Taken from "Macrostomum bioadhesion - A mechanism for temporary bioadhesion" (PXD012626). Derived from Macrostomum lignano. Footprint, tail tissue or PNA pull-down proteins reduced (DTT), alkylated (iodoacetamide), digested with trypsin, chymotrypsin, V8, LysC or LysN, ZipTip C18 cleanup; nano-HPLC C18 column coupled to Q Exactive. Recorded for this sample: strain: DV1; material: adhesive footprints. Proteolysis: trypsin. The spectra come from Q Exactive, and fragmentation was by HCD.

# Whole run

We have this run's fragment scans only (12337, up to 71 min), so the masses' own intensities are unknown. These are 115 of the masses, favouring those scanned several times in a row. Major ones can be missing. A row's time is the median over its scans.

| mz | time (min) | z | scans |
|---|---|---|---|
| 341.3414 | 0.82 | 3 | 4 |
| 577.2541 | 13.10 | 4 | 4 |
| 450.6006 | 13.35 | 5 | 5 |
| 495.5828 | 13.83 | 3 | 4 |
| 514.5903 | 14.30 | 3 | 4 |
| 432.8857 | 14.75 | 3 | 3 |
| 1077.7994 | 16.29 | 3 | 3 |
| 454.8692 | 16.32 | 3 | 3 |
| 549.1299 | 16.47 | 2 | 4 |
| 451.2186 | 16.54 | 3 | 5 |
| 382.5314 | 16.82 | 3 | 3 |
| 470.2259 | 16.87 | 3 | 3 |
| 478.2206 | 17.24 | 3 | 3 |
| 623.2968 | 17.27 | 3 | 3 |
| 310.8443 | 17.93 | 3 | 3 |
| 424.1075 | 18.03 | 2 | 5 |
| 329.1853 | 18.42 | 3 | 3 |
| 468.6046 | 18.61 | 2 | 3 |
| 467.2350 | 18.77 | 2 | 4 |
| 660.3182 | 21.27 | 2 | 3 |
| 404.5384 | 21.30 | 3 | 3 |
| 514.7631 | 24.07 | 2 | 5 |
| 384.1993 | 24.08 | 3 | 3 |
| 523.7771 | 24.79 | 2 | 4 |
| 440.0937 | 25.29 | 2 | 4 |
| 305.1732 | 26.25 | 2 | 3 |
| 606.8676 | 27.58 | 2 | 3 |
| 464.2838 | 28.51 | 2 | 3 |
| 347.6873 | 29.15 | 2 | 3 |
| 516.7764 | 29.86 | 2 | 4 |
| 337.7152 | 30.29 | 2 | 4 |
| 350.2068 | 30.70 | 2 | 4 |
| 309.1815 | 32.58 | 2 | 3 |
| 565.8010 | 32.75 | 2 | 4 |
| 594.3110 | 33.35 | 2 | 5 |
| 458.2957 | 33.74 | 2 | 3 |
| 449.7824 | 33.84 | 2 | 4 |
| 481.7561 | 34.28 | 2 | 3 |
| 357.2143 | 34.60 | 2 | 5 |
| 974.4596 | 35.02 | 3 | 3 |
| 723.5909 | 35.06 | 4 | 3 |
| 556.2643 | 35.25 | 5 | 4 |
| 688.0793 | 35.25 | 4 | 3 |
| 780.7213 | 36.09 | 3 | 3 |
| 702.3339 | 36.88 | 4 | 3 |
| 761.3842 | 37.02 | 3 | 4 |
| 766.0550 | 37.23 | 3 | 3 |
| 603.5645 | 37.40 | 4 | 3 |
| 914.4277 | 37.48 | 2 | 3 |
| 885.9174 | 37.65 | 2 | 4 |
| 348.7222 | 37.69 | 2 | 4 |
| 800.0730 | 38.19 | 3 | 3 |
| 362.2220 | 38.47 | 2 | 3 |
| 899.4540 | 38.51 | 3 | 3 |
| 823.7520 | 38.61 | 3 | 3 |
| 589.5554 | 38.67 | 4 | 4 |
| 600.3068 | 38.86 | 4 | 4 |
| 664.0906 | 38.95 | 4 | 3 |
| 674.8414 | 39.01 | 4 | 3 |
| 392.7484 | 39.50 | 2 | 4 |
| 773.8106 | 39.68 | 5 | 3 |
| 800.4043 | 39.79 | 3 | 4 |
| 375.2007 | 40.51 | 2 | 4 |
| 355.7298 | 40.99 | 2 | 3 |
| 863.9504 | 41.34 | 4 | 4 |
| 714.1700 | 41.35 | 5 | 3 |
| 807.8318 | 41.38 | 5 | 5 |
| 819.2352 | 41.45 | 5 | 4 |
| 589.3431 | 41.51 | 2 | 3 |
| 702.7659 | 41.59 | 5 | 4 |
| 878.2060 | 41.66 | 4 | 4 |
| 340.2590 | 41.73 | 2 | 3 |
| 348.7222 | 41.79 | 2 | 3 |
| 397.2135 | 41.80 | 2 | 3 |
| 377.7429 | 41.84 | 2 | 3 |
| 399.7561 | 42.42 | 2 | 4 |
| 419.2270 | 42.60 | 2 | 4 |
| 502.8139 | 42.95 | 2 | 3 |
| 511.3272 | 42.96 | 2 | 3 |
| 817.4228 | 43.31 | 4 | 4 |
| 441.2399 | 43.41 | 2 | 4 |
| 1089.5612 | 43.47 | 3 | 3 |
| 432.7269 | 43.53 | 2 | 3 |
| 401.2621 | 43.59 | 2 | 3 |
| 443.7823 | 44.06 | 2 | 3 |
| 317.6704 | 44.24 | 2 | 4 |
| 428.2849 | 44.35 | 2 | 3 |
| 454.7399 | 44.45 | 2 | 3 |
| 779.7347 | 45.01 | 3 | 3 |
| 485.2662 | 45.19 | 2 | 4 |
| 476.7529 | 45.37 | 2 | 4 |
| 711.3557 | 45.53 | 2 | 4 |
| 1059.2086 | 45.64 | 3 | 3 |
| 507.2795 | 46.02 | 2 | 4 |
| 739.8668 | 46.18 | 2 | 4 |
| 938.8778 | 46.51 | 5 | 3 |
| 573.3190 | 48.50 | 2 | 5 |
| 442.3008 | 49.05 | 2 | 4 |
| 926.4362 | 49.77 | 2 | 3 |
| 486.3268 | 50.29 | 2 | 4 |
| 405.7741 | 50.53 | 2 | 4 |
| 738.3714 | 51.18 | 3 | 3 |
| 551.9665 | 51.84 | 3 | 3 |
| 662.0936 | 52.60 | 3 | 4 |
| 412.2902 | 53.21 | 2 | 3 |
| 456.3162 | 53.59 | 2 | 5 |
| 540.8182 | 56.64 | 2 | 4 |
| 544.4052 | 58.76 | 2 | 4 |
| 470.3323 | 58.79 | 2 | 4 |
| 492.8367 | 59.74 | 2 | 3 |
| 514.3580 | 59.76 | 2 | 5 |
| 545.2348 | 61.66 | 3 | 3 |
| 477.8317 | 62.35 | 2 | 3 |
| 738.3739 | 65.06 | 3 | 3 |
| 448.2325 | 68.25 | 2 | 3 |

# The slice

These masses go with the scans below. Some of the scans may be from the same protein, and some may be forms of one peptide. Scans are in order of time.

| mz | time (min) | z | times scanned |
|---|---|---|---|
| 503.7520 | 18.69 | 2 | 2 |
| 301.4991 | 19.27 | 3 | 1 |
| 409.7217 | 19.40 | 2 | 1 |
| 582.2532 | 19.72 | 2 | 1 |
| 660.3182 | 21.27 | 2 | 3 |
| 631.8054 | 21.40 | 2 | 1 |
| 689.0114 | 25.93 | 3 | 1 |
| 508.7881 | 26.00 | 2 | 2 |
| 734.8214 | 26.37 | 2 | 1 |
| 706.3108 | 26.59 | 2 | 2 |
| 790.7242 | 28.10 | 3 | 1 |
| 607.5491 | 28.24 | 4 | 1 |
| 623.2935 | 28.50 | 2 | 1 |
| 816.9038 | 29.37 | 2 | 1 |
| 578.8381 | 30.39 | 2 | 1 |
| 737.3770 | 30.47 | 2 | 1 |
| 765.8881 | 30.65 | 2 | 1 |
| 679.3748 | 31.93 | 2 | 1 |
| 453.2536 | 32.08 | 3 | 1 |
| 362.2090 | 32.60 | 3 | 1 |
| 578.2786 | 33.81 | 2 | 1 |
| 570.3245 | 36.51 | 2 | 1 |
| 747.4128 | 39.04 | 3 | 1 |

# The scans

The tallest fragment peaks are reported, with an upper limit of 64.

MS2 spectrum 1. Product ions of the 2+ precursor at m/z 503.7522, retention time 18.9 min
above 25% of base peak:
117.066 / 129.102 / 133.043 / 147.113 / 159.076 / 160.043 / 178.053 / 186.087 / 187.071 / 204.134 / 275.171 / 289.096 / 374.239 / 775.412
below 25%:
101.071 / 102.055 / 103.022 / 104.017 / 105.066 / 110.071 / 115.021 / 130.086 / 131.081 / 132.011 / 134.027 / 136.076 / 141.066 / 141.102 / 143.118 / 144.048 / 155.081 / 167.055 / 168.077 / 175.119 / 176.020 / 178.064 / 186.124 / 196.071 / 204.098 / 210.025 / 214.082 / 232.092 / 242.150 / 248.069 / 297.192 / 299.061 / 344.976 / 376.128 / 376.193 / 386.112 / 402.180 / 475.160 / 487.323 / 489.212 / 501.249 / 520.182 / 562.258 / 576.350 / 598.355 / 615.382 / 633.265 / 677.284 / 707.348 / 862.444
Annotation: y1 = 147.113 | y2 = 204.134 | y3 = 275.171 | y4 = 374.239 | y5 = 487.323 | y6 = 615.382 | y7 = 775.412 | y8 = 862.444 | b2 = 232.092 | b4 = 520.182 | b5 = 633.265 | y1-H2O = 129.102 | y1-NH3 = 130.086 | y2-H2O = 186.124 | y6-NH3 = 598.355 | b2-H2O = 214.082 | a1 = 117.066 | a2 = 204.098 | internal-SC(cam)Q = 376.128 | internal-C(cam)QI = 402.180 | internal-SC(cam)QI = 489.212 | internal-C(cam)QIV = 501.249 | Imm-Q = 101.071 | Imm-C(cam) = 133.043
Best hit: (cam)-SSC(cam)QIVAGK
Posterior probability: 0.90

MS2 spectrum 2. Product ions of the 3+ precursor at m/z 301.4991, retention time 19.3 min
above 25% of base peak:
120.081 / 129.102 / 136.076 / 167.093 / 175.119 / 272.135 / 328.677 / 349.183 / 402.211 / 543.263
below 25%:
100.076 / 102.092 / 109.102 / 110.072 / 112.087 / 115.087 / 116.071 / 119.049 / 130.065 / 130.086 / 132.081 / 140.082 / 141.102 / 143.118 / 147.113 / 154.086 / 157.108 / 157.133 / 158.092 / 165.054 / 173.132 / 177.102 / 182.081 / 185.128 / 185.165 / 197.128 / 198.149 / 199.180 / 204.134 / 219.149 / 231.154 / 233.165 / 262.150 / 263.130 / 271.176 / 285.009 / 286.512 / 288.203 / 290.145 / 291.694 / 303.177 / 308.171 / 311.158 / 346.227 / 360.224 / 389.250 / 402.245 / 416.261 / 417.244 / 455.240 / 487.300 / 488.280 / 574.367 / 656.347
Annotation: y1 = 175.119 | y2 = 262.150 | y3 = 349.183 | y4 = 543.263 | y4^2 = 272.135 | y5 = 656.347 | y5^2 = 328.677 | y6^2 = 402.211 | b3 = 360.224 | y1-H2O = 157.108 | y1-NH3 = 158.092 | y4-H2O^2 = 263.130 | a2 = 219.149 | internal-LH(cam) = 308.171 | internal-FLH(cam) = 455.240 | Imm-H = 110.072 | Imm-R-NH3 = 112.087 | Imm-F = 120.081
Best hit: VFLH(cam)SSR
Posterior probability: 0.90

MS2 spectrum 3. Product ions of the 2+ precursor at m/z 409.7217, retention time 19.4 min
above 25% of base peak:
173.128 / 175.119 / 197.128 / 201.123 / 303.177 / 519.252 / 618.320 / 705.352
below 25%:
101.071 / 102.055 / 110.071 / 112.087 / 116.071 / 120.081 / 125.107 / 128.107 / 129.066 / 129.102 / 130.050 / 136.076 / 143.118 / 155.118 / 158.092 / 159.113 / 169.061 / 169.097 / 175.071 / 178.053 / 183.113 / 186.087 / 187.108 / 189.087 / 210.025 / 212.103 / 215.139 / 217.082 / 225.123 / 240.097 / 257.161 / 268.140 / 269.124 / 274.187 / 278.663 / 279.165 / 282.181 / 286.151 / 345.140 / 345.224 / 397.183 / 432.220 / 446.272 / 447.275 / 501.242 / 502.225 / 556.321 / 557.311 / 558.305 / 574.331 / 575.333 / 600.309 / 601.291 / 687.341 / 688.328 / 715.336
Annotation: y1 = 175.119 | y2 = 303.177 | y3 = 432.220 | y4 = 519.252 | y5 = 618.320 | y6 = 705.352 | b2 = 201.123 | y1-NH3 = 158.092 | y2-NH3 = 286.151 | y4-H2O = 501.242 | y4-NH3 = 502.225 | y5-H2O = 600.309 | y5-NH3 = 601.291 | y6-H2O = 687.341 | y6-NH3 = 688.328 | b2-H2O = 183.113 | b3-H2O = 282.181 | a2 = 173.128 | internal-SV-CO = 159.113 | internal-SV-H2O = 169.097 | internal-SV = 187.108 | internal-SE-CO = 189.087 | internal-SE = 217.082 | internal-SEQ = 345.140 | Imm-Q = 101.071 | Imm-E = 102.055 | Imm-R-NH3 = 112.087
Best hit: LSVSEQR
Posterior probability: 0.99

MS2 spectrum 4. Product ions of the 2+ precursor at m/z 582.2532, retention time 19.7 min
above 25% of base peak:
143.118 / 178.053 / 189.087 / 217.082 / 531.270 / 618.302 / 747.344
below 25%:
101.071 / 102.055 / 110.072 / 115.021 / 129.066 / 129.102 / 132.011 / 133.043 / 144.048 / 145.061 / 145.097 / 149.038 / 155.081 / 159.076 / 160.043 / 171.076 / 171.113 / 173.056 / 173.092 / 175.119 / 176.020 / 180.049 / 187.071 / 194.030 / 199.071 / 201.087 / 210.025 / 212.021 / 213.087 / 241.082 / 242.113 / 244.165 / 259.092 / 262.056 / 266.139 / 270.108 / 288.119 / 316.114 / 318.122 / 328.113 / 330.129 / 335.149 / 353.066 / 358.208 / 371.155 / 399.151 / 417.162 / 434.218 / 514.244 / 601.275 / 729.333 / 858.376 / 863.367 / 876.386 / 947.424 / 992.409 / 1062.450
Annotation: y1 = 175.119 | y2 = 335.149 | y3 = 434.218 | y4 = 531.270 | y5 = 618.302 | y6 = 747.344 | y7 = 876.386 | y8 = 947.424 | y9 = 1062.450 | b2 = 217.082 | b3 = 288.119 | b4 = 417.162 | y2-NH3 = 318.122 | y4-NH3 = 514.244 | y5-NH3 = 601.275 | y6-H2O = 729.333 | y7-H2O = 858.376 | b2-H2O = 199.071 | b3-H2O = 270.108 | b4-H2O = 399.151 | a2 = 189.087 | internal-DA-CO = 159.076 | internal-AE-CO = 173.092 | internal-DA = 187.071 | internal-AE = 201.087 | internal-EE-H2O = 241.082 | internal-EE = 259.092 | internal-DAE = 316.114 | internal-AEE = 330.129 | Imm-E = 102.055 | Imm-C(cam) = 133.043
Best hit: TDAEESPVC(cam)R
Posterior probability: 0.99

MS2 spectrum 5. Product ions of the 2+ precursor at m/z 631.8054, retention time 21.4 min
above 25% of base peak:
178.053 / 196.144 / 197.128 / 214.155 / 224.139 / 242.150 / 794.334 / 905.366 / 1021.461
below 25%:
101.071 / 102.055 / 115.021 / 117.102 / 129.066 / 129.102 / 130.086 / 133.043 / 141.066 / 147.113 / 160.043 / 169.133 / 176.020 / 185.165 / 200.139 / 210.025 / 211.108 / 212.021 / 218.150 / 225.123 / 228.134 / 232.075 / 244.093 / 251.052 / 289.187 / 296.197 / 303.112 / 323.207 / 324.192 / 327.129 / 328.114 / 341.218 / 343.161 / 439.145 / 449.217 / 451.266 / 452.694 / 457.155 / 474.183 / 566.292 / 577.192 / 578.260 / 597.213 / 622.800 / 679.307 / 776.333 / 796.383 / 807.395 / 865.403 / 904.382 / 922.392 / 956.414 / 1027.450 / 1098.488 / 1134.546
Annotation: y1 = 147.113 | y2 = 218.150 | y3 = 289.187 | y4 = 449.217 | y5 = 578.260 | y6 = 679.307 | y7 = 794.334 | y8 = 922.392 | y9 = 1021.461 | y10 = 1134.546 | b2 = 242.150 | b3 = 341.218 | y1-H2O = 129.102 | y1-NH3 = 130.086 | y2-H2O = 200.139 | y8-H2O = 904.382 | y8-NH3 = 905.366 | y8-H2O^2 = 452.694 | b2-H2O = 224.139 | b2-NH3 = 225.123 | b3-H2O = 323.207 | b3-NH3 = 324.192 | b4-H2O = 451.266 | b5-H2O = 566.292 | b7-H2O = 796.383 | b8-H2O = 956.414 | b9-H2O = 1027.450 | b10-H2O = 1098.488 | a1 = 101.071 | a2 = 214.155 | precursor-H2O^2 = 622.800 | internal-VQ = 228.134 | internal-C(cam)A = 232.075 | internal-QD = 244.093 | internal-C(cam)AA = 303.112 | internal-VQD = 343.161 | internal-QDTE = 474.183 | Imm-E = 102.055 | Imm-C(cam) = 133.043
Best hit: QIVQDTEC(cam)AAK
Posterior probability: 0.99

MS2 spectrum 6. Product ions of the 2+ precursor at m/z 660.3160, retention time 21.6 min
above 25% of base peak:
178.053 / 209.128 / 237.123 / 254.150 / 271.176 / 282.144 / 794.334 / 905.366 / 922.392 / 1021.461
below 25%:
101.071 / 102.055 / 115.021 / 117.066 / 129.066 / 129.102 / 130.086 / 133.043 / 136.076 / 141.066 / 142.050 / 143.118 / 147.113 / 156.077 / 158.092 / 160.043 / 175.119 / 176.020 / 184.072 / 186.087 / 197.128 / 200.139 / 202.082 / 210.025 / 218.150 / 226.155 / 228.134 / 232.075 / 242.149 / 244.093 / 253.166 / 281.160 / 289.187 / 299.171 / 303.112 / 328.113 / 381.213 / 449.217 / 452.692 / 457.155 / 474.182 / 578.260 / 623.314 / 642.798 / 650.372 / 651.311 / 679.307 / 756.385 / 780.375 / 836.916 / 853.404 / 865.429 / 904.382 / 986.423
Relative to scan 5, this peptide measures about 57.02 Da heavier. The peaks in common include scan 5's y2, y3, y4, y5, y6, y7, y8 and y9. Moved by the same mass: scan 5's b2 to 299.171.
Annotation: y1 = 147.113 | y2 = 218.150 | y3 = 289.187 | y4 = 449.217 | y5 = 578.260 | y6 = 679.307 | y7 = 794.334 | y8 = 922.392 | y9 = 1021.461 | b1 = 186.087 | b2 = 299.171 | y1-H2O = 129.102 | y1-NH3 = 130.086 | y2-H2O = 200.139 | y8-H2O = 904.382 | y8-NH3 = 905.366 | y8-H2O^2 = 452.692 | b2-H2O = 281.160 | b2-NH3 = 282.144 | b3-NH3 = 381.213 | b5-H2O = 623.314 | b7-H2O = 853.404 | a1 = 158.092 | a2 = 271.176 | precursor-H2O^2 = 651.311 | internal-VQ = 228.134 | internal-C(cam)A = 232.075 | internal-QD = 244.093 | internal-C(cam)AA = 303.112 | internal-QDTE = 474.182 | Imm-Q = 101.071 | Imm-E = 102.055 | Imm-C(cam) = 133.043
Best hit: (cam)-QIVQDTEC(cam)AAK
Posterior probability: 0.65

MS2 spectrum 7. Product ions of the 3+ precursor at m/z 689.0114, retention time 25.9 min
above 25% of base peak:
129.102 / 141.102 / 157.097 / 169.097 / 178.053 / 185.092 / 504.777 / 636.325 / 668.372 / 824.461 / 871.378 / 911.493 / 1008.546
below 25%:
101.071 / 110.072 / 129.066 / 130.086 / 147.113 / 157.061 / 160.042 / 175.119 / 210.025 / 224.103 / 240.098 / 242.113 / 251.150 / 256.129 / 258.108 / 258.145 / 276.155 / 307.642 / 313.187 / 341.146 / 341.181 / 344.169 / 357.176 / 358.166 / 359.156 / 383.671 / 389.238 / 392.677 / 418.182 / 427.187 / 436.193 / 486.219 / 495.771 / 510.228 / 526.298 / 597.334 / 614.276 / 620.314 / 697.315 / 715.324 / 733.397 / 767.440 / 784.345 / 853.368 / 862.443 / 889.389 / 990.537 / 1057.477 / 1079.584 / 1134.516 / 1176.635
Annotation: y1 = 147.113 | y2 = 276.155 | y3 = 389.238 | y4 = 526.298 | y5 = 597.334 | y6 = 668.372 | y7 = 767.440 | y8 = 824.461 | y9 = 911.493 | y10 = 1008.546 | y10^2 = 504.777 | y11 = 1079.584 | y12 = 1176.635 | b2 = 169.097 | b3 = 256.129 | b4 = 357.176 | b5 = 486.219 | b6 = 614.276 | b7 = 715.324 | b9 = 889.389 | b11 = 1057.477 | y1-H2O = 129.102 | y1-NH3 = 130.086 | y2-H2O = 258.145 | y10-H2O = 990.537 | y10-H2O^2 = 495.771 | b7-H2O = 697.315 | b8-H2O = 784.345 | b9-H2O = 871.378 | a2 = 141.102 | internal-GV = 157.097 | internal-SP = 185.092 | internal-PSG-H2O = 224.103 | internal-EQ-H2O = 240.098 | internal-PSG = 242.113 | internal-HL = 251.150 | internal-EQ = 258.108 | internal-TEQ-H2O = 341.146 | internal-PSGV = 341.181 | internal-TEQ = 359.156 | Imm-Q = 101.071 | Imm-H = 110.072
Best hit: PASTEQTSSPAPSGVAAHLEK
Posterior probability: 0.99

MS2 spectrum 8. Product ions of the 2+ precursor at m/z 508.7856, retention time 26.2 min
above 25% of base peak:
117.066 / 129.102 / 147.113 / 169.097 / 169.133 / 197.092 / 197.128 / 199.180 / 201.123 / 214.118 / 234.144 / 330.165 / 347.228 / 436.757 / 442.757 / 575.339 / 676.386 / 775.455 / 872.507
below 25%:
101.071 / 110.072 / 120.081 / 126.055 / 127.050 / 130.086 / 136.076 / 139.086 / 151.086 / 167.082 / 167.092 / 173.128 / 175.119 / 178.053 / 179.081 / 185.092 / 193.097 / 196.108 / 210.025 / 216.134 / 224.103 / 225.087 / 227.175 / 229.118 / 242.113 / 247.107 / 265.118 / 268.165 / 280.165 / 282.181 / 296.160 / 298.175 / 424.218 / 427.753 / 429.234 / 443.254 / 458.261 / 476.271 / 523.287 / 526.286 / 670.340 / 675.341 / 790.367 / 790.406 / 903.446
Annotation: y1 = 147.113 | y2 = 234.144 | y3 = 347.228 | y4 = 476.271 | y5 = 575.339 | y6 = 676.386 | y7 = 775.455 | y8 = 872.507 | y8^2 = 436.757 | b2 = 242.113 | b6 = 670.340 | y1-H2O = 129.102 | y1-NH3 = 130.086 | y2-H2O = 216.134 | y4-H2O = 458.261 | y8-H2O^2 = 427.753 | b2-H2O = 224.103 | b4-H2O = 424.218 | b5-H2O = 523.287 | a1 = 117.066 | a2 = 214.118 | internal-PV-CO = 169.133 | internal-VT-CO = 173.128 | internal-PV = 197.128 | internal-VT = 201.123 | internal-VE = 229.118 | internal-PVT-H2O = 280.165 | internal-PVT = 298.175 | internal-TVE = 330.165 | internal-VTVE = 429.234 | internal-PVTVE = 526.286
Best hit: (cam)-SPVTVEISK
Posterior probability: 0.85

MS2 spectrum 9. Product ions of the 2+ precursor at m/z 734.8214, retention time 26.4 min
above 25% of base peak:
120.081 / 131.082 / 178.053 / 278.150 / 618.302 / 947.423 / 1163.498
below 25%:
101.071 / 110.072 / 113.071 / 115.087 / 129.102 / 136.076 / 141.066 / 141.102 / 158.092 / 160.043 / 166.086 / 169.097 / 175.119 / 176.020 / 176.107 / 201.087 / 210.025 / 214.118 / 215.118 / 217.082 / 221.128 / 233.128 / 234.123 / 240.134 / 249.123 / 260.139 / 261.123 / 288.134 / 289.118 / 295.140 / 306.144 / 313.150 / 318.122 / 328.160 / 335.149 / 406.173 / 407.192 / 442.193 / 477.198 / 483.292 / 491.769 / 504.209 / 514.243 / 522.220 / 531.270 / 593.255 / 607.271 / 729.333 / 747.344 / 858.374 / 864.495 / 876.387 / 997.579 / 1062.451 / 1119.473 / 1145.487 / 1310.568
Against scan 4, the neutral mass is about 305.14 Da heavier. Shared peaks include scan 4's y1, y2, y4, y5, y6, y7, y8 and y9. Moved by the same mass: that scan's b2 to 522.220 (b4 here), b3 to 593.255 (b5 here).
Annotation: y1 = 175.119 | y2 = 335.149 | y4 = 531.270 | y5 = 618.302 | y6 = 747.344 | y7 = 876.387 | y8 = 947.423 | y9 = 1062.451 | y10 = 1163.498 | y11 = 1310.568 | b2 = 306.144 | b3 = 407.192 | b4 = 522.220 | b5 = 593.255 | y1-NH3 = 158.092 | y2-NH3 = 318.122 | y4-NH3 = 514.243 | y6-H2O = 729.333 | y7-H2O = 858.374 | y10-H2O = 1145.487 | b2-H2O = 288.134 | b4-H2O = 504.209 | a1 = 131.082 | a2 = 278.150 | internal-AE = 201.087 | internal-TD = 217.082 | internal-FT-CO = 221.128 | internal-FT = 249.123 | Imm-F = 120.081
Best hit: (cam)-TFTDAEESPVC(cam)R
Posterior probability: 0.80

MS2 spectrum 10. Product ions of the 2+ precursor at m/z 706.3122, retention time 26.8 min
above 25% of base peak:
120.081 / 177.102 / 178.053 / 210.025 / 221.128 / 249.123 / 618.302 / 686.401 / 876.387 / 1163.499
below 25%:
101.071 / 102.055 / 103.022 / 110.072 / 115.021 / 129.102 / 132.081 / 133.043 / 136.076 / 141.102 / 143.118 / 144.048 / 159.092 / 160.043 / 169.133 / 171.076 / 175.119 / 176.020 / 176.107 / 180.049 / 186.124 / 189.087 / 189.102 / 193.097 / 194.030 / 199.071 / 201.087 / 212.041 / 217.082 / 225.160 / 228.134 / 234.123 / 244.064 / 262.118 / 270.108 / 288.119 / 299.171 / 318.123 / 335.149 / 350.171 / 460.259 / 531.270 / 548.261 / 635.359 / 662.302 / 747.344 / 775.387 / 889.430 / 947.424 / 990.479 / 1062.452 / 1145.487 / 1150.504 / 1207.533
Against scan 4, this peptide measures about 248.12 Da heavier. The peaks in common include that scan's y1, y2, y4, y5, y6, y7, y8 and y9.
Annotation: y1 = 175.119 | y2 = 335.149 | y4 = 531.270 | y5 = 618.302 | y6 = 747.344 | y7 = 876.387 | y8 = 947.424 | y9 = 1062.452 | y10 = 1163.499 | b2 = 249.123 | b3 = 350.171 | y2-NH3 = 318.123 | y10-H2O = 1145.487 | a2 = 221.128 | internal-TD-CO = 189.087 | internal-TD-H2O = 199.071 | internal-AE = 201.087 | internal-TD = 217.082 | internal-TDA-H2O = 270.108 | internal-TDA = 288.119 | Imm-E = 102.055 | Imm-F = 120.081 | Imm-C(cam) = 133.043
Best hit: TFTDAEESPVC(cam)R
Posterior probability: 0.99

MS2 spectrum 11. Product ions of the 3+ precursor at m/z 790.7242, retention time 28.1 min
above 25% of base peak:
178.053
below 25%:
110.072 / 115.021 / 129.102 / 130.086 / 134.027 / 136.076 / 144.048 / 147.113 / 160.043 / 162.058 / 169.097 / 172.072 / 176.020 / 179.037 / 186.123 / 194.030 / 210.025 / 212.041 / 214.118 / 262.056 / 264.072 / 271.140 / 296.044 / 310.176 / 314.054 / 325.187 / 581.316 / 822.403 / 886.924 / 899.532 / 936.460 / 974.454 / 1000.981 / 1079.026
Annotation: y1 = 147.113 | y2 = 310.176 | y9^2 = 581.316 | y13^2 = 822.403 | y14^2 = 886.924 | y15^2 = 936.460 | y16^2 = 1000.981 | y18^2 = 1079.026 | b2 = 214.118 | b3 = 271.140 | b17^2 = 974.454 | y1-H2O = 129.102 | y1-NH3 = 130.086 | a2 = 186.123 | Imm-H = 110.072 | Imm-Y = 136.076
Best hit: VNGVEVEHSEEPREEVQIYK
Posterior probability: 0.99

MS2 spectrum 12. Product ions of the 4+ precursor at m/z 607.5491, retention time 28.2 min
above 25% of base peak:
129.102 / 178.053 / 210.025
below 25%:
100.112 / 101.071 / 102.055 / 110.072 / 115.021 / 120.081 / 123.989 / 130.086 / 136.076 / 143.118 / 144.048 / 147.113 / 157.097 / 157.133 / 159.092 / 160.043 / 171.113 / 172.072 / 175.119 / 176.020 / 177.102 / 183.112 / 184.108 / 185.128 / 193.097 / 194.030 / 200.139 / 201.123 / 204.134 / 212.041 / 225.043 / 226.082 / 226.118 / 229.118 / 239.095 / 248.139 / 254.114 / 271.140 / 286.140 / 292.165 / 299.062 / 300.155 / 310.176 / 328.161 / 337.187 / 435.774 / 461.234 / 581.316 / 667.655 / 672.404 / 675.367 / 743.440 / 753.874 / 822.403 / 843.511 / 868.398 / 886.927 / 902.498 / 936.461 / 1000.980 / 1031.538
Against scan 11, the neutral mass is about 57.02 Da heavier. The peaks in common include that scan's y1, y2, y9^2, y13^2, y14^2, y15^2 and y16^2. Shifted by that mass: that scan's b2 to 271.140, b3 to 328.161.
Annotation: y1 = 147.113 | y2 = 310.176 | y9^2 = 581.316 | y12^2 = 753.874 | y13^2 = 822.403 | y14^2 = 886.927 | y15^2 = 936.461 | y16^2 = 1000.980 | y16^3 = 667.655 | b1 = 157.097 | b2 = 271.140 | b3 = 328.161 | y1-NH3 = 130.086 | y2-H2O = 292.165 | b2-NH3 = 254.114 | a1 = 129.102 | internal-GVE = 286.140 | Imm-Q = 101.071 | Imm-E = 102.055 | Imm-H = 110.072 | Imm-Y = 136.076
Best hit: (cam)-VNGVEVEHSEEPREEVQIYK
Posterior probability: 0.80

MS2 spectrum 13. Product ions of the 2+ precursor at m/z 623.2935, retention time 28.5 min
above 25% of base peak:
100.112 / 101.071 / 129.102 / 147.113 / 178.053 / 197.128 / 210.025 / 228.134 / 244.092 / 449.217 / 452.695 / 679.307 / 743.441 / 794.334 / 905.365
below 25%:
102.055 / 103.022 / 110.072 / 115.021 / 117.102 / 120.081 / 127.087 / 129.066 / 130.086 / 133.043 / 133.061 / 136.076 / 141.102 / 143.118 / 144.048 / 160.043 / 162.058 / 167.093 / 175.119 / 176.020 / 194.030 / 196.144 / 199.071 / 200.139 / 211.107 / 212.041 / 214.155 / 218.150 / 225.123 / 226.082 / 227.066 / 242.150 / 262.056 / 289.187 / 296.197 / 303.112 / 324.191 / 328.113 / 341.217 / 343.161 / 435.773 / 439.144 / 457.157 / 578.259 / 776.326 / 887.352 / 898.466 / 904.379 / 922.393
Against scan 5, the neutral mass is about 17.02 Da lighter. The peaks in common include scan 5's y1, y2, y3, y4, y5, y6, y7 and y8. Shifted by that mass: scan 5's b2 to 225.123, b3 to 324.191.
Annotation: y1 = 147.113 | y2 = 218.150 | y3 = 289.187 | y4 = 449.217 | y5 = 578.259 | y6 = 679.307 | y7 = 794.334 | y8 = 922.393 | b2 = 225.123 | b3 = 324.191 | y1-H2O = 129.102 | y1-NH3 = 130.086 | y2-H2O = 200.139 | y7-H2O = 776.326 | y8-H2O = 904.379 | y8-NH3 = 905.365 | y8-H2O^2 = 452.695 | a2 = 197.128 | a3 = 296.197 | internal-C(cam)AA = 303.112 | internal-IVQ = 341.217 | internal-VQD = 343.161 | Imm-Q = 101.071 | Imm-E = 102.055 | Imm-C(cam) = 133.043
Best hit: (pyro)-QIVQDTEC(cam)AAK
Posterior probability: 0.99

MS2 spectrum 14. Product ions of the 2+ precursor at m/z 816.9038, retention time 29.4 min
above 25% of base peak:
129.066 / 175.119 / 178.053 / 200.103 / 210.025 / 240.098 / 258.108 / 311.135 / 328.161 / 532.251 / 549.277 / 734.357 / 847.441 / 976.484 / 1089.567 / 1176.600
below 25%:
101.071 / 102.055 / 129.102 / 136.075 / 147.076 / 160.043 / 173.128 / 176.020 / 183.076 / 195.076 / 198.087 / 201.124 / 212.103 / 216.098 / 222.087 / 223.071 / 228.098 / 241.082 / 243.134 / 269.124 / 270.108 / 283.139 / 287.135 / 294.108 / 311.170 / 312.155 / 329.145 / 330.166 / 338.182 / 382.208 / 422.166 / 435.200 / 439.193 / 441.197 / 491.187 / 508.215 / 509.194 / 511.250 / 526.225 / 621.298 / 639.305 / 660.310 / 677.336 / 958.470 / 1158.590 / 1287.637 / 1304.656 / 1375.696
Annotation: y1 = 175.119 | y2 = 338.182 | y4 = 549.277 | y5 = 677.336 | y6 = 734.357 | y7 = 847.441 | y8 = 976.484 | y9 = 1089.567 | y10 = 1176.600 | y11 = 1304.656 | y12 = 1375.696 | b2 = 258.108 | b3 = 329.145 | y3-NH3 = 435.200 | y4-NH3 = 532.251 | y5-NH3 = 660.310 | y8-H2O = 958.470 | y10-H2O = 1158.590 | y11-NH3 = 1287.637 | b2-H2O = 240.098 | b2-NH3 = 241.082 | b3-H2O = 311.135 | b4-H2O = 439.193 | b5-H2O = 526.225 | b6-H2O = 639.305 | a1 = 102.055 | internal-SI-CO = 173.128 | internal-QS-H2O = 198.087 | internal-QA = 200.103 | internal-SI = 201.124 | internal-PN = 212.103 | internal-QS = 216.098 | internal-IE = 243.134 | internal-AQS-H2O = 269.124 | internal-GQP = 283.139 | internal-AQS = 287.135 | internal-SIE-H2O = 312.155 | internal-QAQ = 328.161 | internal-SIE = 330.166 | Imm-Q = 101.071 | Imm-Y = 136.075
Best hit: EQAQSIELGQPNYR
Posterior probability: 0.99

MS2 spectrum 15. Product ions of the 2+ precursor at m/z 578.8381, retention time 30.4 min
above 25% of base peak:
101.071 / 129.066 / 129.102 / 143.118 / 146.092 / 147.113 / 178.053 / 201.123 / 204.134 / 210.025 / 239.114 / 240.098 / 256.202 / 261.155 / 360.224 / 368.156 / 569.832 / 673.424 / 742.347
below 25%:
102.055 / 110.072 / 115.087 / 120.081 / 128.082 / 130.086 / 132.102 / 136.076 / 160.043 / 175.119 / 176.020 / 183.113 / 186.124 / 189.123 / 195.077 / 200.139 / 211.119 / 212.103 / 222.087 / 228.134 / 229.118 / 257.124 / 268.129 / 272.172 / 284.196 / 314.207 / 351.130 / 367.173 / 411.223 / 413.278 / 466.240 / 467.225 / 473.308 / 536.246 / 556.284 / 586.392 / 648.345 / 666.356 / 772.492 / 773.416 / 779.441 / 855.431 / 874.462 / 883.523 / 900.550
Annotation: y1 = 147.113 | y2 = 204.134 | y3 = 261.155 | y4 = 360.224 | y5 = 473.308 | y6 = 586.392 | y7 = 673.424 | y8 = 772.492 | y9 = 900.550 | b2 = 257.124 | y1-H2O = 129.102 | y1-NH3 = 130.086 | y2-H2O = 186.124 | y9-NH3 = 883.523 | b2-H2O = 239.114 | b2-NH3 = 240.098 | b3-H2O = 367.173 | b3-NH3 = 368.156 | b4-H2O = 466.240 | b4-NH3 = 467.225 | b6-H2O = 666.356 | b7-H2O = 779.441 | a1 = 101.071 | precursor-H2O^2 = 569.832 | internal-SL-H2O = 183.113 | internal-QV-CO = 200.139 | internal-SL = 201.123 | internal-QV = 228.134 | internal-SLL = 314.207 | internal-VSLL = 413.278
Best hit: QQQVSLLVGGK
Posterior probability: 0.99

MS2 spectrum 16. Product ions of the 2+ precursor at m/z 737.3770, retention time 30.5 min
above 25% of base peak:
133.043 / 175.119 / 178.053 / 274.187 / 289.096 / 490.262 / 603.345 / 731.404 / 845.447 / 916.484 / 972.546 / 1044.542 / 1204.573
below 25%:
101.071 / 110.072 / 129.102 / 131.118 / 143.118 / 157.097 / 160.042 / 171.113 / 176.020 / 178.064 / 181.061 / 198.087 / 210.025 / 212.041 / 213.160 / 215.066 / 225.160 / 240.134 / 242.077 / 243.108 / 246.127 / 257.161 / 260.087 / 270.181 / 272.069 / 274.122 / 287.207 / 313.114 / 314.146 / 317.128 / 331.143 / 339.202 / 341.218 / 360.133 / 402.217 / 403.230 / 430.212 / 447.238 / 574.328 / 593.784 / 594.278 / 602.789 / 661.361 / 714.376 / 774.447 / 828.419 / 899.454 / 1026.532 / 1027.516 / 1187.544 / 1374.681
Annotation: y1 = 175.119 | y2 = 274.187 | y3 = 403.230 | y4 = 490.262 | y5 = 603.345 | y6 = 731.404 | y7 = 845.447 | y8 = 916.484 | y9 = 1044.542 | y10 = 1204.573 | y10^2 = 602.789 | y12 = 1374.681 | b2 = 157.097 | b3 = 270.181 | b4 = 430.212 | y2-NH3 = 257.161 | y6-NH3 = 714.376 | y7-NH3 = 828.419 | y8-NH3 = 899.454 | y9-H2O = 1026.532 | y9-NH3 = 1027.516 | y10-NH3 = 1187.544 | y10-H2O^2 = 593.784 | y10-NH3^2 = 594.278 | a2 = 129.102 | a4 = 402.217 | internal-GL-CO = 143.118 | internal-GL = 171.113 | internal-NQ = 243.108 | internal-LC(cam)-CO = 246.127 | internal-LC(cam) = 274.122 | internal-C(cam)Q = 289.096 | internal-QAN = 314.146 | internal-GLC(cam) = 331.143 | internal-C(cam)QA = 360.133 | Imm-Q = 101.071 | Imm-C(cam) = 133.043
Best hit: VGLC(cam)QANQLSEVR
Posterior probability: 0.99

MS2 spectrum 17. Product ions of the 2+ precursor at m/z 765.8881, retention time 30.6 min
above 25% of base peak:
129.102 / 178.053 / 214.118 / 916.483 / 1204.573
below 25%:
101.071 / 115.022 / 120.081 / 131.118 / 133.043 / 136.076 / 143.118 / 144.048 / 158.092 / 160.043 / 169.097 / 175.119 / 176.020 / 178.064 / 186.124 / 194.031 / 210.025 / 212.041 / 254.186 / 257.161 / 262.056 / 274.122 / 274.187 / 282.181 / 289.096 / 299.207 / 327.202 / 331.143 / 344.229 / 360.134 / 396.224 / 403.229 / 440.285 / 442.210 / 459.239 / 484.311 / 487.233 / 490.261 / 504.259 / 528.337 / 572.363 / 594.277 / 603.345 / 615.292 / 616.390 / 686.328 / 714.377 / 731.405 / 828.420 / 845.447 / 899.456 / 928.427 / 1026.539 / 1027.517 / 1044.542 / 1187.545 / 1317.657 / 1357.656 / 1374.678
Relative to scan 16, the neutral mass is about 57.02 Da heavier. The peaks in common include that scan's y4, y5, y6, y7, y8, y9, y10 and y12. Shifted by that mass: scan 16's b2 to 214.118, b3 to 327.202, b4 to 487.233.
Annotation: y1 = 175.119 | y2 = 274.187 | y3 = 403.229 | y4 = 490.261 | y5 = 603.345 | y6 = 731.405 | y7 = 845.447 | y8 = 916.483 | y9 = 1044.542 | y10 = 1204.573 | y11 = 1317.657 | y12 = 1374.678 | b2 = 214.118 | b3 = 327.202 | b4 = 487.233 | b5 = 615.292 | b6 = 686.328 | b8 = 928.427 | y1-NH3 = 158.092 | y2-NH3 = 257.161 | y6-NH3 = 714.377 | y7-NH3 = 828.420 | y8-NH3 = 899.456 | y9-H2O = 1026.539 | y9-NH3 = 1027.517 | y10-NH3 = 1187.545 | y10-NH3^2 = 594.277 | y12-NH3 = 1357.656 | a1 = 129.102 | a2 = 186.124 | a3 = 299.207 | a4 = 459.239 | internal-LC(cam) = 274.122 | internal-C(cam)Q = 289.096 | internal-GLC(cam) = 331.143 | internal-C(cam)QA = 360.134 | Imm-Q = 101.071 | Imm-C(cam) = 133.043
Best hit: (cam)-VGLC(cam)QANQLSEVR
Posterior probability: 0.90

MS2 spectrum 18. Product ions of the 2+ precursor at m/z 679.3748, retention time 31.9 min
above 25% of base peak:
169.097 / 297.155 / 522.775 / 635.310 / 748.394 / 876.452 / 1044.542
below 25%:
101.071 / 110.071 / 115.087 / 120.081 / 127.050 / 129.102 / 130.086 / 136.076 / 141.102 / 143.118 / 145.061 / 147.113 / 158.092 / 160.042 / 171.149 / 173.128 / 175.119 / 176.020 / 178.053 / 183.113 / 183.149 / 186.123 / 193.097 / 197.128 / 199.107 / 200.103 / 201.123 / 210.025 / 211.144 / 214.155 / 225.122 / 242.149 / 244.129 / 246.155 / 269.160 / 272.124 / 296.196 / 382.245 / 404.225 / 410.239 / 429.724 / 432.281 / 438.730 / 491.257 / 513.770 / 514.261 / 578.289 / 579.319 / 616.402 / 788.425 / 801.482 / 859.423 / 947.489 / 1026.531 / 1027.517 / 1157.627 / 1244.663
Annotation: y1 = 175.119 | y2 = 246.155 | y4 = 404.225 | y5 = 491.257 | y6 = 578.289 | y7 = 635.310 | y8 = 748.394 | y9 = 876.452 | y9^2 = 438.730 | y10 = 947.489 | y11 = 1044.542 | y11^2 = 522.775 | y12 = 1157.627 | y12^2 = 579.319 | y13 = 1244.663 | b2 = 201.123 | y1-NH3 = 158.092 | y9-NH3 = 859.423 | y9-H2O^2 = 429.724 | y11-H2O = 1026.531 | y11-NH3 = 1027.517 | y11-H2O^2 = 513.770 | y11-NH3^2 = 514.261 | b2-H2O = 183.113 | b3-H2O = 296.196 | a2 = 173.128 | internal-GS-H2O = 127.050 | internal-PA-CO = 141.102 | internal-GS = 145.061 | internal-PA = 169.097 | internal-IP-CO = 183.149 | internal-AQ = 200.103 | internal-IP = 211.144 | internal-QL-CO = 214.155 | internal-QL = 242.149 | internal-PAQ = 297.155 | internal-IPAQ = 410.239 | Imm-Q = 101.071
Best hit: ISIPAQLGSSSAAR
Posterior probability: 0.99

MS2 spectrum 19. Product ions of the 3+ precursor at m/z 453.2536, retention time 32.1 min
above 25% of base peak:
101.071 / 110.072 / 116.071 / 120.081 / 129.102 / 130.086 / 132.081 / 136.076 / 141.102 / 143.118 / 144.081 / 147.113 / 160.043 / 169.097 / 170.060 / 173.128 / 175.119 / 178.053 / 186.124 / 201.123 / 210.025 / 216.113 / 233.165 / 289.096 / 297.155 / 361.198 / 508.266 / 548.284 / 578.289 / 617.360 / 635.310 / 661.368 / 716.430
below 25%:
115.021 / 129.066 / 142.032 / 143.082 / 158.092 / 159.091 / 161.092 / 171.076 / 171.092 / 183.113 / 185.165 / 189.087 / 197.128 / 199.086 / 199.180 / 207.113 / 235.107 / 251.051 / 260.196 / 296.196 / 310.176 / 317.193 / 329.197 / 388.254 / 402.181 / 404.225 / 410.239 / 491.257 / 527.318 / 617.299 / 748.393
Same neutral mass as scan 18, at another charge and at about the same time. Shared peaks include that scan's b2, y1, y4, y5, y6, y7 and y8.
Annotation: y1 = 175.119 | y3 = 317.193 | y4 = 404.225 | y5 = 491.257 | y6 = 578.289 | y7 = 635.310 | y8 = 748.393 | b2 = 201.123 | y1-NH3 = 158.092 | y7-H2O = 617.299 | b2-H2O = 183.113 | b3-H2O = 296.196 | a2 = 173.128 | Imm-Q = 101.071
Best hit: ISIPAQLGSSSAAR
Posterior probability: 0.99

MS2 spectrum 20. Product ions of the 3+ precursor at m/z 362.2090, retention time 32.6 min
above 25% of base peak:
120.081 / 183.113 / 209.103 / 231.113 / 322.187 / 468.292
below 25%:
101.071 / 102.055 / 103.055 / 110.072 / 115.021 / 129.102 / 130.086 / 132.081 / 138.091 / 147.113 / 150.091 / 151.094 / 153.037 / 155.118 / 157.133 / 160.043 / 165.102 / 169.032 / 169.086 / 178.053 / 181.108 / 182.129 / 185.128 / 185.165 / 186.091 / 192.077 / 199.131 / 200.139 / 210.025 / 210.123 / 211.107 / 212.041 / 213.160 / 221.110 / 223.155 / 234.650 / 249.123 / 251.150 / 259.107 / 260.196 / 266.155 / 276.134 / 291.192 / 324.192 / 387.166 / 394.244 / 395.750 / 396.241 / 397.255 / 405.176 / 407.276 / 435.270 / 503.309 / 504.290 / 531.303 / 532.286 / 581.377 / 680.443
Annotation: y1 = 147.113 | y2 = 260.196 | y3 = 397.255 | y3^2 = 199.131 | y4 = 468.292 | y4^2 = 234.650 | y5 = 581.377 | y5^2 = 291.192 | y6 = 680.443 | b3 = 405.176 | y1-H2O = 129.102 | y1-NH3 = 130.086 | y7-NH3^2 = 396.241 | b2-H2O = 259.107 | b3-H2O = 387.166 | a1 = 102.055 | a2 = 249.123 | internal-LA-CO = 157.133 | internal-AH-CO = 181.108 | internal-LA = 185.128 | internal-VL-CO = 185.165 | internal-AH = 209.103 | internal-VL = 213.160 | internal-HI-CO = 223.155 | internal-HI = 251.150 | internal-FQ = 276.134 | internal-LAH = 322.187 | internal-LAHI = 435.270 | Imm-Q = 101.071 | Imm-H = 110.072 | Imm-F = 120.081
Best hit: EFQVLAHIK
Posterior probability: 0.99

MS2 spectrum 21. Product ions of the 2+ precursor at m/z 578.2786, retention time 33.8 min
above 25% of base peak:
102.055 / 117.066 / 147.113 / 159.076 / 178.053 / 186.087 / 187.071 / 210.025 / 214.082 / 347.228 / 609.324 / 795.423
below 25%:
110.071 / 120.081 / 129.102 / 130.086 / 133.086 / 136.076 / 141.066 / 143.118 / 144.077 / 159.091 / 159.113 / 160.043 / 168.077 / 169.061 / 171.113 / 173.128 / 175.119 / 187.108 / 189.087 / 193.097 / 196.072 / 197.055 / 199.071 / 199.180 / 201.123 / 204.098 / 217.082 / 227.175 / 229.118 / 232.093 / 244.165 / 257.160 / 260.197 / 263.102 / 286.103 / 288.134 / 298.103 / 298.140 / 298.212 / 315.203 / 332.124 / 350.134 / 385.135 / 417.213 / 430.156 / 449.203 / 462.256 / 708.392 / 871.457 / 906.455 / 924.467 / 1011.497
Annotation: y1 = 147.113 | y2 = 260.197 | y3 = 347.228 | y4 = 462.256 | y5 = 609.324 | y6 = 708.392 | y7 = 795.423 | y8 = 924.467 | y9 = 1011.497 | b2 = 232.093 | y1-H2O = 129.102 | y1-NH3 = 130.086 | y8-H2O = 906.455 | b2-H2O = 214.082 | b4-H2O = 430.156 | a1 = 117.066 | a2 = 204.098 | internal-FDS-H2O = 332.124 | internal-FDS = 350.134 | internal-SVFD = 449.203 | Imm-E = 102.055 | Imm-F = 120.081
Best hit: (cam)-SSESVFDSLK
Posterior probability: 0.80

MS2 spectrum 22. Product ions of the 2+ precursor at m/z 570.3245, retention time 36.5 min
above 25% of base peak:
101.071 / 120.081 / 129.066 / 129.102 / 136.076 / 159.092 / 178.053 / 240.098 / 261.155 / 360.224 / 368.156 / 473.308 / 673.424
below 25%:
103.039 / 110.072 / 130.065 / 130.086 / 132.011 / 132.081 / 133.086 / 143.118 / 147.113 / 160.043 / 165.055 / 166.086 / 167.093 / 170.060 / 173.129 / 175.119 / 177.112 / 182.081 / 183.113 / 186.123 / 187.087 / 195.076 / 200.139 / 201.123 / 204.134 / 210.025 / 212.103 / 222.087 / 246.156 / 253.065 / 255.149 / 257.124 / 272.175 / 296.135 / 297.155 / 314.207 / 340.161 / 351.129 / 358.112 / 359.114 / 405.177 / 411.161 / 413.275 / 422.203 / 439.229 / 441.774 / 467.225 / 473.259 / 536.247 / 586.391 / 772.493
Compared with scan 15, this peptide measures about 17.03 Da lighter. The peaks in common include scan 15's y1, y2, y3, y4, y5, y6, y7 and y8. Moved by the same mass: scan 15's b2 to 240.098.
Annotation: y1 = 147.113 | y2 = 204.134 | y3 = 261.155 | y4 = 360.224 | y5 = 473.308 | y6 = 586.391 | y7 = 673.424 | y8 = 772.493 | b2 = 240.098 | b3 = 368.156 | b4 = 467.225 | y1-H2O = 129.102 | y1-NH3 = 130.086 | y2-H2O = 186.123 | y9-H2O^2 = 441.774 | b2-H2O = 222.087 | b3-NH3 = 351.129 | b5-H2O = 536.247 | a2 = 212.103 | a3 = 340.161 | a4 = 439.229 | internal-SL-CO = 173.129 | internal-SL-H2O = 183.113 | internal-SL = 201.123 | internal-QQ = 257.124 | internal-SLL = 314.207 | internal-VSLL = 413.275 | Imm-Q = 101.071
Best hit: (pyro)-QQQVSLLVGGK
Posterior probability: 0.99

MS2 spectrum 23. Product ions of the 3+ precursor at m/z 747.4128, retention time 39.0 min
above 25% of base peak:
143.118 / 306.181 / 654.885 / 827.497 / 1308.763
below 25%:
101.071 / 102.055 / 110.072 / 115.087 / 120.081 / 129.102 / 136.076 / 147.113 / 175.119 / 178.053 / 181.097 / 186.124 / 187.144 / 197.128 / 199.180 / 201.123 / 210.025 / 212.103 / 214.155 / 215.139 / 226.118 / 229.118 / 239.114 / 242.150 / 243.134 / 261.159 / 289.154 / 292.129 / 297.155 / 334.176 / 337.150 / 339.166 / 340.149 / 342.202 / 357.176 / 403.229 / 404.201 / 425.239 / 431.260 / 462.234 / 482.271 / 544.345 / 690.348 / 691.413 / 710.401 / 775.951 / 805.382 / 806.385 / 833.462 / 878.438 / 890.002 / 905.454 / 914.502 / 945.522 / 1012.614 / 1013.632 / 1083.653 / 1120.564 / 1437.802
Annotation: y1 = 175.119 | y7 = 827.497 | y9 = 1012.614 | y10 = 1083.653 | y12 = 1308.763 | y12^2 = 654.885 | y13 = 1437.802 | y14^2 = 775.951 | y15^2 = 833.462 | y16^2 = 890.002 | b2 = 334.176 | b3 = 462.234 | b5 = 690.348 | y13-H2O^2 = 710.401 | y17-NH3^2 = 945.522 | a1 = 143.118 | a2 = 306.181 | internal-GK = 186.124 | internal-IT-CO = 187.144 | internal-IT-H2O = 197.128 | internal-LD-CO = 201.123 | internal-QL-CO = 214.155 | internal-IT = 215.139 | internal-PQ = 226.118 | internal-LD = 229.118 | internal-QL = 242.150 | internal-IE = 243.134 | internal-YQ = 292.129 | internal-PQA = 297.155 | internal-LDI = 342.202 | internal-QLD = 357.176 | internal-PQAGK = 482.271 | Imm-Q = 101.071 | Imm-E = 102.055 | Imm-Y = 136.076
Best hit: (cam)-LYQLDIEPQAGKPEITIVR
Posterior probability: 0.70

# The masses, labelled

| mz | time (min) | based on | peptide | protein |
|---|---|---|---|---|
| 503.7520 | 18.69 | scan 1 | (cam)-SSC(cam)QIVAGK | VWFD domain-containing protein (A0A267G4B8) |
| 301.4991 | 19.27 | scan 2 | VFLH(cam)SSR | VWFD domain-containing protein (A0A267G4B8) |
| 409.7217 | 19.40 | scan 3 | LSVSEQR | VWFD domain-containing protein (A0A267G4B8) |
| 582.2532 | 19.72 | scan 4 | TDAEESPVC(cam)R | VWFD domain-containing protein (A0A267G4B8) |
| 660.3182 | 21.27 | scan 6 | (cam)-QIVQDTEC(cam)AAK (uncertain) | VWFD domain-containing protein (A0A267G4B8), if the peptide is right |
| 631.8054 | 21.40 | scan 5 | QIVQDTEC(cam)AAK | VWFD domain-containing protein (A0A267G4B8) |
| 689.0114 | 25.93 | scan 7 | PASTEQTSSPAPSGVAAHLEK | VWFD domain-containing protein (A0A267G4B8) |
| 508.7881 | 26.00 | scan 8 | (cam)-SPVTVEISK | VWFD domain-containing protein (A0A267G4B8) |
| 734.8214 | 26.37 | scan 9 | (cam)-TFTDAEESPVC(cam)R (uncertain) | VWFD domain-containing protein (A0A267G4B8), if the peptide is right |
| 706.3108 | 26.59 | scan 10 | TFTDAEESPVC(cam)R | VWFD domain-containing protein (A0A267G4B8) |
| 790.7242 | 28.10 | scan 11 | VNGVEVEHSEEPREEVQIYK | VWFD domain-containing protein (A0A267G4B8) |
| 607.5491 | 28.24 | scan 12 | (cam)-VNGVEVEHSEEPREEVQIYK (uncertain) | VWFD domain-containing protein (A0A267G4B8), if the peptide is right |
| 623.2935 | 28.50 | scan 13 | (pyro)-QIVQDTEC(cam)AAK | VWFD domain-containing protein (A0A267G4B8) |
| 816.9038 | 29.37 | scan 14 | EQAQSIELGQPNYR | VWFD domain-containing protein (A0A267G4B8) |
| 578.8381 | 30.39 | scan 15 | QQQVSLLVGGK | VWFD domain-containing protein (A0A267G4B8) |
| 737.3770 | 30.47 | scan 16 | VGLC(cam)QANQLSEVR | VWFD domain-containing protein (A0A267G4B8) |
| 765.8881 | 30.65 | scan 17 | (cam)-VGLC(cam)QANQLSEVR | VWFD domain-containing protein (A0A267G4B8) |
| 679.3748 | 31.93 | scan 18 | ISIPAQLGSSSAAR | VWFD domain-containing protein (A0A267G4B8) |
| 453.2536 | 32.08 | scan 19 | ISIPAQLGSSSAAR | VWFD domain-containing protein (A0A267G4B8) |
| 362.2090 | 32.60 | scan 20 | EFQVLAHIK | VWFD domain-containing protein (A0A267G4B8) |
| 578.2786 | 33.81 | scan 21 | (cam)-SSESVFDSLK (uncertain) | VWFD domain-containing protein (A0A267G4B8), if the peptide is right |
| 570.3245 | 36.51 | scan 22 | (pyro)-QQQVSLLVGGK | VWFD domain-containing protein (A0A267G4B8) |
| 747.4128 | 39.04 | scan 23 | (cam)-LYQLDIEPQAGKPEITIVR (uncertain) | VWFD domain-containing protein (A0A267G4B8), if the peptide is right |

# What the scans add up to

- Scans 1, 2, 3, 4, 5, 7, 8, 10, 11, 13, 14, 15, 16, 17, 18, 19, 20 and 22: 14 peptides of VWFD domain-containing protein (BOX15_Mlig008746g5, A0A267G4B8). These scans cover residues 1532-1540, 1577-1596, 1604-1612, 1627-1637, 1705-1718, 1730-1738, 1757-1767, 1780-1786, 1806-1826, 1891-1902, 1999-2012, 2040-2046 and 2083-2095 of its 2152 residues. Scans 6, 9, 12, 21 and 23 may belong here too.